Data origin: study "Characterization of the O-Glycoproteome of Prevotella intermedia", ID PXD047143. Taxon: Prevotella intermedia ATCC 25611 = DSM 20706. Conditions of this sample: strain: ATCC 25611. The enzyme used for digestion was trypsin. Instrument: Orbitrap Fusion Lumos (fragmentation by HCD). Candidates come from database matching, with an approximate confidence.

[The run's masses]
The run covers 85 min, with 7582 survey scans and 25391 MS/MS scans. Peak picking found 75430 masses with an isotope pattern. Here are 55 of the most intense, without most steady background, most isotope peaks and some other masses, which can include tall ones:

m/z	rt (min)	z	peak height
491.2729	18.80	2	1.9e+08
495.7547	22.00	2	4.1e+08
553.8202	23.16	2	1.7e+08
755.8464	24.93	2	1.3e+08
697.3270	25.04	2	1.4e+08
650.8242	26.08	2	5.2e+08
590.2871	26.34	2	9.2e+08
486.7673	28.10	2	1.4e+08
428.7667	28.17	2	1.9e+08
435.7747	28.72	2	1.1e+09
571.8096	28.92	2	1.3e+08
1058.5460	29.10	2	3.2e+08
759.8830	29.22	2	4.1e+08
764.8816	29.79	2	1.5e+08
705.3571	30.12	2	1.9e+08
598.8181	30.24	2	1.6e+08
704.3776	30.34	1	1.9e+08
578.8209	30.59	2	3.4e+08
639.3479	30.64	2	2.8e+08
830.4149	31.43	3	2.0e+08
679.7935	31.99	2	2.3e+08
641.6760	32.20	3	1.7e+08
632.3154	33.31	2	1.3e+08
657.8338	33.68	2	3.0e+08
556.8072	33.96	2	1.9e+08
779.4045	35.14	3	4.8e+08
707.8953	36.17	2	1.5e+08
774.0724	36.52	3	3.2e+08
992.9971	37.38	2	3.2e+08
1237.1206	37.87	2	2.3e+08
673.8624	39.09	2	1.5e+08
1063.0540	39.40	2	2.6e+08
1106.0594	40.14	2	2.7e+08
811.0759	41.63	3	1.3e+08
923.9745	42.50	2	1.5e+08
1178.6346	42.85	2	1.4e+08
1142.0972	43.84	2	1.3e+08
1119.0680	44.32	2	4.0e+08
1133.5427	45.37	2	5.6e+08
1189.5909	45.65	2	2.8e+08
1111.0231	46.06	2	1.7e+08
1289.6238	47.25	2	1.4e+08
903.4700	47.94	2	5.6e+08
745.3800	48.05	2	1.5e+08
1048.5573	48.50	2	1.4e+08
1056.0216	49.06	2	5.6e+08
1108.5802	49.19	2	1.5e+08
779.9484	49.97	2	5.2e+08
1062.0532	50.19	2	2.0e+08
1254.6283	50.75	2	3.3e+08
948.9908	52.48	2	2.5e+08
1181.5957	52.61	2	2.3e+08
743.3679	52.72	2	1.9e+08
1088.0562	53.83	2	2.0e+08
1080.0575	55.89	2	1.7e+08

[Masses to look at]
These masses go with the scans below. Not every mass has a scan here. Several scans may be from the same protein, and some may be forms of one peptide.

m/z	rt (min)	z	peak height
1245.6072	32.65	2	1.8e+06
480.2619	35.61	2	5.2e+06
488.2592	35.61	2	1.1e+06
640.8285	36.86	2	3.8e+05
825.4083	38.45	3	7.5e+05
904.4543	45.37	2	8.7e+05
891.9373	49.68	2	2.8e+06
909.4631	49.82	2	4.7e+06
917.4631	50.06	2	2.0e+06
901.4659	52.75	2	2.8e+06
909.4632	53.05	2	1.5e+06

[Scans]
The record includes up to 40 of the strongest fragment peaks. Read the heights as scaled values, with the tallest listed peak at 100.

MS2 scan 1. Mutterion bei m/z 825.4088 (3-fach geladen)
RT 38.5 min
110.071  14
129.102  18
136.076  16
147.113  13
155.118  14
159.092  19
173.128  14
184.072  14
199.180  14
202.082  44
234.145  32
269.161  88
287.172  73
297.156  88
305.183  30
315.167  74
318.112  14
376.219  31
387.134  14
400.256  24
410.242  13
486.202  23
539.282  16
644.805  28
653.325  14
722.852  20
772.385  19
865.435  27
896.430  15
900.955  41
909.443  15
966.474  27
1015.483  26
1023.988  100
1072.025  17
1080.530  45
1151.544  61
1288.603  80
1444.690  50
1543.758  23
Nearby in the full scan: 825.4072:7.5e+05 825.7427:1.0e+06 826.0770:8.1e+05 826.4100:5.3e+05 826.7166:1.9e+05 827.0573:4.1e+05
Assignment: GGSIIN[Deamidated]MASVVGVHGNAGQANYAASK
How sure: 90%
Protein: 3-oxoacyl-[acyl-carrier-protein] reductase (fabG, A0A0H5BA35)
Marked peaks: 147.11 = y1 +K, 234.15 = y2 +S, 305.18 = y3 +A, 376.22 = y4 +A, 539.28 = y5 +Y, 653.33 = y6 +N, 909.44 = y9 +GQA, 1151.54 = y12 +GNA, 1288.60 = y13 +H, 644.81 = y13^2, 1444.69 = y15 +GV, 722.85 = y15^2, 1543.76 = y16 +V, 772.39 = y16^2, 865.44 = y18^2 +SV, 900.96 = y19^2 +A, 966.47 = y20^2 +M, 1023.99 = y21^2 +N[Deamidated], 1080.53 = y22^2 +I, 202.08 = b3 +GGS, 315.17 = b4 +I, 129.10 = y1-H2O, 287.17 = y3-H2O, 1015.48 = y21-NH3^2, 1072.03 = y22-NH3^2, 184.07 = b3-H2O, 297.16 = b4-H2O, 410.24 = b5-H2O, 318.11 = int(N[Deamidated]MA), 110.07 = immonium H, 136.08 = immonium Y

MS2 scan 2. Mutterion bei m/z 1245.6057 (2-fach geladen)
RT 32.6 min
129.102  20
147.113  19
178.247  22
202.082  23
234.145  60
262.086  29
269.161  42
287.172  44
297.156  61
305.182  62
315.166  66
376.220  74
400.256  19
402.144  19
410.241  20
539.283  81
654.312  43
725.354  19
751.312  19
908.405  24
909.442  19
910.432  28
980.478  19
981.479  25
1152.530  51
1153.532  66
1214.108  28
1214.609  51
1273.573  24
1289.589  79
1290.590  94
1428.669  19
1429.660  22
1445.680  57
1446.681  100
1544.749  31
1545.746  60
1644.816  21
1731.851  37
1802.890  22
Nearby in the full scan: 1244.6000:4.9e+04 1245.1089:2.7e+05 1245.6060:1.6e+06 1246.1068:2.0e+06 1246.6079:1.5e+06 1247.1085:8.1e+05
Compared with scan 1, the neutral mass is about 15.99 Da heavier. Shared peaks include scan 1's b3, b4, y1, y2, y3, y4 and y5.
Assignment: GGSIINM[Oxidation]ASVVGVHGNAGQAN[Deamidated]YAASK
How sure: 98%
Protein: 3-oxoacyl-[acyl-carrier-protein] reductase (fabG, A0A0H5BA35)
Marked peaks: 147.11 = y1 +K, 234.15 = y2 +S, 305.18 = y3 +A, 376.22 = y4 +A, 539.28 = y5 +Y, 654.31 = y6 +N[Deamidated], 725.35 = y7 +A, 910.43 = y9 +GQ, 1152.53 = y12 +GNA, 1289.59 = y13 +H, 1445.68 = y15 +GV, 1544.75 = y16 +V, 202.08 = b3 +GGS, 315.17 = b4 +I, 129.10 = y1-H2O, 287.17 = y3-H2O, 297.16 = b4-H2O, 410.24 = b5-H2O, 262.09 = int(NM[Oxidation]), 1153.53 = y12 iso1, 1290.59 = y13 iso1, 1446.68 = y15 iso1

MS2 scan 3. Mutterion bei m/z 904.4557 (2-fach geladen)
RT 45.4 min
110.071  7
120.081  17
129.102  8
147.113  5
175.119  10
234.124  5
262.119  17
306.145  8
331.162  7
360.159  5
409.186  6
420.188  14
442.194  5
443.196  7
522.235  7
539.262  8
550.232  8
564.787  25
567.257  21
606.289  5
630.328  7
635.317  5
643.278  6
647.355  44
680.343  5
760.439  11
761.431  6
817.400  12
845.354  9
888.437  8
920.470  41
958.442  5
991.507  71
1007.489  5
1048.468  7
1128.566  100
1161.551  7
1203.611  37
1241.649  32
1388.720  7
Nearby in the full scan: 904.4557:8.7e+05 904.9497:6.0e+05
Assignment: SAFNFIHAC[Carbamidomethyl]IPVM[Dioxidation]LR
How sure: 85%
Protein: 3-oxoacyl-[acyl-carrier-protein] reductase (fabG, A0A0H5BA35)
Marked peaks: 175.12 = y1 +R, 647.36 = y5, 760.44 = y6 +I, 920.47 = y7 +C[Carbamidomethyl], 991.51 = y8 +A, 1128.57 = y9 +H, 564.79 = y9^2, 1241.65 = y10 +I, 1388.72 = y11 +F, 306.15 = b3 +SAF, 420.19 = b4 +N, 567.26 = b5 +F, 680.34 = b6 +I, 817.40 = b7 +H, 888.44 = b8 +A, 1048.47 = b9 +C[Carbamidomethyl], 1161.55 = b10 +I, 630.33 = y5-NH3, 550.23 = b5-NH3, 539.26 = a5, 234.12 = int(FN-CO), 262.12 = int(FN), 360.16 = int(PVM[Dioxidation]), 409.19 = int(FNF), 110.07 = immonium H, 120.08 = immonium F

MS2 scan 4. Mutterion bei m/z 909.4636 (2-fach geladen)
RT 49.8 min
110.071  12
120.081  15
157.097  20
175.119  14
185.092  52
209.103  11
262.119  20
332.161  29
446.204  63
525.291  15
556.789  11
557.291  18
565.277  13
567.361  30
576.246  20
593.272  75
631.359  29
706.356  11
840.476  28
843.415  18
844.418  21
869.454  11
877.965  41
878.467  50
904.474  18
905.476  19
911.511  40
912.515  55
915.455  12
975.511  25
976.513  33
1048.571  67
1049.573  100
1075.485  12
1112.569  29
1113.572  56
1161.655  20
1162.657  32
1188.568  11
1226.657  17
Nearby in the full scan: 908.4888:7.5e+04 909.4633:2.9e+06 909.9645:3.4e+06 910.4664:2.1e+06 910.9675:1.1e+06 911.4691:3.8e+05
Assignment: [Delta:H(2)C(2)]-SAFNFIHAC[Carbamidomethyl]IPVM[Oxidation]LR
How sure: 85%
Protein: 3-oxoacyl-[acyl-carrier-protein] reductase (fabG, A0A0H5BA35)
Marked peaks: 175.12 = y1 +R, 631.36 = y5, 904.47 = y7 +C[Carbamidomethyl]I, 975.51 = y8 +A, 1112.57 = y9 +H, 556.79 = y9^2, 185.09 = b2 +[Delta:H(2)C(2)]-SA, 332.16 = b3 +F, 446.20 = b4 +N, 593.27 = b5 +F, 706.36 = b6 +I, 843.42 = b7 +H, 567.36 = y5-CH4SO, 840.48 = y7-CH4SO, 911.51 = y8-CH4SO, 1048.57 = y9-CH4SO, 1161.66 = y10-CH4SO, 844.42 = y14-NH3^2, 576.25 = b5-NH3, 157.10 = a2, 565.28 = a5, 110.07 = immonium H, 120.08 = immonium F, 905.48 = y7 iso1

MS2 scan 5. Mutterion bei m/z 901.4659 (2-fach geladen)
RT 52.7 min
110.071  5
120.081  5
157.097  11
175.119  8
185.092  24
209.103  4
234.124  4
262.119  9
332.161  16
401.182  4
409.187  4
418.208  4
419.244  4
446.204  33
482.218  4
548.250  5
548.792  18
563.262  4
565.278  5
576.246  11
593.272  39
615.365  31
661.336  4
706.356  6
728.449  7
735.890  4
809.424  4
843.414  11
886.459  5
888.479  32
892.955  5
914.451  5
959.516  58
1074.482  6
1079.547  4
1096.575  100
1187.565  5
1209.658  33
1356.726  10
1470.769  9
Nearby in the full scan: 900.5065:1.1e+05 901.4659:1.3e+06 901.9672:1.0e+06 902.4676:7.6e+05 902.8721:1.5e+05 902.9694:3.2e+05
Compared with scan 4, the neutral mass is about 16.00 Da lighter. Recurring here: scan 4's b2, b3, b4, b5, b6, b7 and y1. Shifted by that mass, divided by the ion's charge: that scan's y5 to 615.37, y7 to 888.48, y8 to 959.52, y9 to 1096.58, y9^2 to 548.79.
Assignment: [Delta:H(2)C(2)]-SAFNFIHAC[Carbamidomethyl]IPVMLR
How sure: 85%
Protein: 3-oxoacyl-[acyl-carrier-protein] reductase (fabG, A0A0H5BA35)
Marked peaks: 175.12 = y1 +R, 419.24 = y3 +ML, 615.37 = y5 +PV, 728.45 = y6 +I, 888.48 = y7 +C[Carbamidomethyl], 959.52 = y8 +A, 1096.58 = y9 +H, 548.79 = y9^2, 1209.66 = y10 +I, 1356.73 = y11 +F, 1470.77 = y12 +N, 735.89 = y12^2, 809.42 = y13^2 +F, 185.09 = b2 +[Delta:H(2)C(2)]-SA, 332.16 = b3 +F, 446.20 = b4 +N, 593.27 = b5 +F, 706.36 = b6 +I, 843.41 = b7 +H, 914.45 = b8 +A, 1074.48 = b9 +C[Carbamidomethyl], 1187.57 = b10 +I, 1079.55 = y9-NH3, 576.25 = b5-NH3, 157.10 = a2, 418.21 = a4, 565.28 = a5, 886.46 = a8, 892.96 = precursor-NH3^2, 209.10 = int(HA), 234.12 = int(FN-CO), 262.12 = int(FN), 409.19 = int(FNF), 482.22 = int(IHAC[Carbamidomethyl]), 110.07 = immonium H, 120.08 = immonium F

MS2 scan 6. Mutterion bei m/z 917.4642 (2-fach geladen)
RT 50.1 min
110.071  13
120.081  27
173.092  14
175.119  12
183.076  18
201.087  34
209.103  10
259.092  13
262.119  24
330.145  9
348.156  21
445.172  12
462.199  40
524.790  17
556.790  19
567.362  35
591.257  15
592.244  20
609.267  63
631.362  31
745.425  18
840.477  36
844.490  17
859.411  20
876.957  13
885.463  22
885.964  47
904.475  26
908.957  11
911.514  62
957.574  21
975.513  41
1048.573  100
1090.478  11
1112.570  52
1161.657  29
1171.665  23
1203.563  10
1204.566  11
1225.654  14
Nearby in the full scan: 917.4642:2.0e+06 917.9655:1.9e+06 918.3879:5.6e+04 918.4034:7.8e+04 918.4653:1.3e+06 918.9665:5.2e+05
Against scan 4, the neutral mass is about 16.00 Da heavier. The peaks in common include that scan's y1, y5, y7, y8, y9 and y9^2. Moved by the same mass: scan 4's b2 to 201.09, b3 to 348.16, b4 to 462.20, b5 to 609.27, b7 to 859.41.
Assignment: [Acetyl]-SAFNFIHAC[Carbamidomethyl]IPVM[Oxidation]LR
How sure: 75%
Protein: 3-oxoacyl-[acyl-carrier-protein] reductase (fabG, A0A0H5BA35), if the peptide is right
Marked peaks: 175.12 = y1 +R, 631.36 = y5, 904.48 = y7 +C[Carbamidomethyl]I, 975.51 = y8 +A, 1112.57 = y9 +H, 556.79 = y9^2, 1225.65 = y10 +I, 201.09 = b2 +[Acetyl]-SA, 348.16 = b3 +F, 462.20 = b4 +N, 609.27 = b5 +F, 859.41 = b7 +IH, 1090.48 = b9 +AC[Carbamidomethyl], 1203.56 = b10 +I, 567.36 = y5-CH4SO, 840.48 = y7-CH4SO, 911.51 = y8-CH4SO, 1048.57 = y9-CH4SO, 524.79 = y9-CH4SO^2, 1161.66 = y10-CH4SO, 183.08 = b2-H2O, 330.15 = b3-H2O, 445.17 = b4-NH3, 591.26 = b5-H2O, 592.24 = b5-NH3, 173.09 = a2, 885.46 = precursor-CH4SO^2, 209.10 = int(HA), 262.12 = int(FN), 110.07 = immonium H, 120.08 = immonium F, 1204.57 = b10 iso1

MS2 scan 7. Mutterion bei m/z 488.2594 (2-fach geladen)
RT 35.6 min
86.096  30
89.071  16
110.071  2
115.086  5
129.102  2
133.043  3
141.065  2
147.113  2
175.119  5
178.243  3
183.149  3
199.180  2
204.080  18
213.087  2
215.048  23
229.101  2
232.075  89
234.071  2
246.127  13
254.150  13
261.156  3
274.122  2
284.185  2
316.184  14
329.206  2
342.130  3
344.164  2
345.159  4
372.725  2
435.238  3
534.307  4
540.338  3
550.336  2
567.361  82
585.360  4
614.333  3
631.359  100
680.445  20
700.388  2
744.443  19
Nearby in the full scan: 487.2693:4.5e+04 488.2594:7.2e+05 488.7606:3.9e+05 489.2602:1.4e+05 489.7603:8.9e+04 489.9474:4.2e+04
Assignment: AC[Carbamidomethyl]IPVM[Oxidation]LR
How sure: 99%
Protein: 3-oxoacyl-[acyl-carrier-protein] reductase (fabG, A0A0H5BA35)
Marked peaks: 175.12 = y1 +R, 435.24 = y3 +M[Oxidation]L, 534.31 = y4 +V, 631.36 = y5 +P, 316.18 = y5^2, 744.44 = y6 +I, 372.73 = y6^2, 232.08 = b2 +AC[Carbamidomethyl], 345.16 = b3 +I, 567.36 = y5-CH4SO, 614.33 = y5-NH3, 284.19 = y5-CH4SO^2, 680.45 = y6-CH4SO, 204.08 = a2, 246.13 = int(C[Carbamidomethyl]I-CO), 274.12 = int(C[Carbamidomethyl]I), 344.16 = int(PVM[Oxidation]), 86.10 = immonium L/I, 133.04 = immonium C(cam)

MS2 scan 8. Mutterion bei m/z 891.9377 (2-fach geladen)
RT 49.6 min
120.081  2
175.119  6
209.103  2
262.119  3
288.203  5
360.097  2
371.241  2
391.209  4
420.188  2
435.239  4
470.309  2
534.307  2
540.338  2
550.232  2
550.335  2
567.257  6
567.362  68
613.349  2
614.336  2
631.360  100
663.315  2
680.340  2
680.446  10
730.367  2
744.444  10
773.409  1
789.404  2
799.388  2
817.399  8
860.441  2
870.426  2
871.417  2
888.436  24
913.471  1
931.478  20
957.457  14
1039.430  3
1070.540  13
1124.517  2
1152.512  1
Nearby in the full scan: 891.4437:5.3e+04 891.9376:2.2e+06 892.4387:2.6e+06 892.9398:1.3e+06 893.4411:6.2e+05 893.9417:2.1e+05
Against scan 7, the neutral mass is about 807.36 Da heavier. Recurring here: scan 7's y1, y3, y4, y5 and y6. Shifted by that mass: that scan's b2 to 1039.43 (b9 here), b3 to 1152.51 (b10 here).
Assignment: SAFNFIHAC[Trioxidation]IPVM[Oxidation]LR
How sure: 90%
Protein: 3-oxoacyl-[acyl-carrier-protein] reductase (fabG, A0A0H5BA35)
Marked peaks: 175.12 = y1 +R, 288.20 = y2 +L, 435.24 = y3 +M[Oxidation], 534.31 = y4 +V, 631.36 = y5 +P, 744.44 = y6 +I, 420.19 = b4, 567.26 = b5 +F, 680.34 = b6 +I, 817.40 = b7 +H, 888.44 = b8 +A, 1039.43 = b9 +C[Trioxidation], 1152.51 = b10 +I, 371.24 = y3-CH4SO, 470.31 = y4-CH4SO, 567.36 = y5-CH4SO, 614.34 = y5-NH3, 680.45 = y6-CH4SO, 550.23 = b5-NH3, 663.32 = b6-NH3, 799.39 = b7-H2O, 870.43 = b8-H2O, 871.42 = b8-NH3, 789.40 = a7, 860.44 = a8, 1124.52 = a10, 209.10 = int(HA), 262.12 = int(FN), 360.10 = int(HAC[Trioxidation]), 120.08 = immonium F

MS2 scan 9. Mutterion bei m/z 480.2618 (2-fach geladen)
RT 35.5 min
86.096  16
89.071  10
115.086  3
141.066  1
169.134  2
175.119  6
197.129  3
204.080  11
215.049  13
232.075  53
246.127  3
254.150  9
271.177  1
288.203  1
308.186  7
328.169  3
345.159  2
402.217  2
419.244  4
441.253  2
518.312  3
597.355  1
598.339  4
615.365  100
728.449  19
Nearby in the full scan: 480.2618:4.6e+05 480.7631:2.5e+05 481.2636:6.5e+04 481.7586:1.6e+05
Relative to scan 7, the neutral mass is about 16.00 Da lighter. Shared peaks include that scan's b2, b3 and y1. Shifted by that mass, divided by the ion's charge: that scan's y3 to 419.24, y4 to 518.31, y5 to 615.37, y5^2 to 308.19, y6 to 728.45.
Assignment: AC[Carbamidomethyl]IPVMLR
How sure: 99%
Protein: 3-oxoacyl-[acyl-carrier-protein] reductase (fabG, A0A0H5BA35)
Marked peaks: 175.12 = y1 +R, 288.20 = y2 +L, 419.24 = y3 +M, 518.31 = y4 +V, 615.37 = y5 +P, 308.19 = y5^2, 728.45 = y6 +I, 232.08 = b2 +AC[Carbamidomethyl], 345.16 = b3 +I, 271.18 = y2-NH3, 402.22 = y3-NH3, 598.34 = y5-NH3, 204.08 = a2, 169.13 = int(PV-CO), 197.13 = int(PV), 328.17 = int(PVM), 441.25 = int(IPVM), 86.10 = immonium L/I

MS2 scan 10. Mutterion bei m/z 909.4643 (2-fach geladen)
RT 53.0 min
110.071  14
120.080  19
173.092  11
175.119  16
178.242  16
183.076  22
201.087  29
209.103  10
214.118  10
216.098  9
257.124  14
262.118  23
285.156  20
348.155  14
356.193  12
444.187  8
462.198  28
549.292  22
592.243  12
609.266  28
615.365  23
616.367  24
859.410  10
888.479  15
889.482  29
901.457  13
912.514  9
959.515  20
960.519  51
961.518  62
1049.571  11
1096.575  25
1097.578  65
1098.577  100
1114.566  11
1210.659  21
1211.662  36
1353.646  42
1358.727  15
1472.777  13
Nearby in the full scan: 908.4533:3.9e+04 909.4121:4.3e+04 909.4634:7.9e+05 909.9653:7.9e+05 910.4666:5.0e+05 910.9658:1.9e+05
Against scan 5, this peptide measures about 16.00 Da heavier. Shared peaks include that scan's y1, y5, y7, y8 and y9. Shifted by that mass: that scan's b2 to 201.09, b3 to 348.16, b4 to 462.20, b5 to 609.27, b7 to 859.41.
Assignment: [Acetyl]-SAFNFIHAC[Carbamidomethyl]IPVMLR
How sure: 80%
Protein: 3-oxoacyl-[acyl-carrier-protein] reductase (fabG, A0A0H5BA35), if the peptide is right
Marked peaks: 175.12 = y1 +R, 615.37 = y5, 888.48 = y7 +C[Carbamidomethyl]I, 959.52 = y8 +A, 1096.58 = y9 +H, 201.09 = b2 +[Acetyl]-SA, 348.16 = b3 +F, 462.20 = b4 +N, 609.27 = b5 +F, 859.41 = b7 +IH, 183.08 = b2-H2O, 444.19 = b4-H2O, 592.24 = b5-NH3, 173.09 = a2, 110.07 = immonium H, 120.08 = immonium F

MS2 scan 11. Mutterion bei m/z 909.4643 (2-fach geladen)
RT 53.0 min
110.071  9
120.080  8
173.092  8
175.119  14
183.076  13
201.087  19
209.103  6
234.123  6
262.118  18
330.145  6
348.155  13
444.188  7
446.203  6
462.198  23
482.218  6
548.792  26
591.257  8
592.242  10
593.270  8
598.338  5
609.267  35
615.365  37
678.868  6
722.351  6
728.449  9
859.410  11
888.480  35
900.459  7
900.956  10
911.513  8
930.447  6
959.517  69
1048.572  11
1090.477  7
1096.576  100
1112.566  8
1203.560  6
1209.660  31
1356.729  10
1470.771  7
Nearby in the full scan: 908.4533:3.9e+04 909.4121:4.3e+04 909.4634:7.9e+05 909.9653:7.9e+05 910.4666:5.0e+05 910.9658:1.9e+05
Compared with scan 5, this peptide measures about 16.00 Da heavier. Shared peaks include scan 5's y6, y7, y8, y9, y9^2, y10, y11 and y12. Shifted by that mass: that scan's b2 to 201.09, b3 to 348.16, b4 to 462.20, b5 to 609.27, b6 to 722.35.
Assignment: [Acetyl]-SAFNFIHAC[Carbamidomethyl]IPVMLR
How sure: 80%
Protein: 3-oxoacyl-[acyl-carrier-protein] reductase (fabG, A0A0H5BA35), if the peptide is right
Marked peaks: 175.12 = y1 +R, 615.37 = y5, 728.45 = y6 +I, 888.48 = y7 +C[Carbamidomethyl], 959.52 = y8 +A, 1096.58 = y9 +H, 548.79 = y9^2, 1209.66 = y10 +I, 1356.73 = y11 +F, 678.87 = y11^2, 1470.77 = y12 +N, 201.09 = b2 +[Acetyl]-SA, 348.16 = b3 +F, 462.20 = b4 +N, 609.27 = b5 +F, 722.35 = b6 +I, 859.41 = b7 +H, 930.45 = b8 +A, 1090.48 = b9 +C[Carbamidomethyl], 1203.56 = b10 +I, 598.34 = y5-NH3, 183.08 = b2-H2O, 330.15 = b3-H2O, 444.19 = b4-H2O, 591.26 = b5-H2O, 592.24 = b5-NH3, 173.09 = a2, 900.46 = precursor-H2O^2, 900.96 = precursor-NH3^2, 209.10 = int(HA), 234.12 = int(FN-CO), 262.12 = int(FN), 482.22 = int(IHAC[Carbamidomethyl]), 110.07 = immonium H, 120.08 = immonium F

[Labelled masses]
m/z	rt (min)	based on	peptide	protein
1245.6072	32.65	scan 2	GGSIINM[Oxidation]ASVVGVHGNAGQAN[Deamidated]YAASK	fabG
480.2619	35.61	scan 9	AC[Carbamidomethyl]IPVMLR	fabG
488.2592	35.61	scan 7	AC[Carbamidomethyl]IPVM[Oxidation]LR	fabG
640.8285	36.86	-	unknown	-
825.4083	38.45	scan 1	GGSIIN[Deamidated]MASVVGVHGNAGQANYAASK	fabG
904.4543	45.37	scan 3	SAFNFIHAC[Carbamidomethyl]IPVM[Dioxidation]LR	fabG
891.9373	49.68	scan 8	SAFNFIHAC[Trioxidation]IPVM[Oxidation]LR	fabG
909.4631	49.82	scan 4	[Delta:H(2)C(2)]-SAFNFIHAC[Carbamidomethyl]IPVM[Oxidation]LR	fabG
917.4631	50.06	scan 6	[Acetyl]-SAFNFIHAC[Carbamidomethyl]IPVM[Oxidation]LR (uncertain)	fabG, if the peptide is right
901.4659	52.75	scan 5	[Delta:H(2)C(2)]-SAFNFIHAC[Carbamidomethyl]IPVMLR	fabG
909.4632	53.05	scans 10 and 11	[Acetyl]-SAFNFIHAC[Carbamidomethyl]IPVMLR (uncertain)	fabG, if the peptide is right

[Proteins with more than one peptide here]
- Scans 1, 2, 3, 4, 5, 7, 8 and 9: 3 peptides of 3-oxoacyl-[acyl-carrier-protein] reductase (fabG, A0A0H5BA35). These scans cover residues 118-132 and 135-160 of its 248 residues. Scans 6, 10 and 11 may belong here too.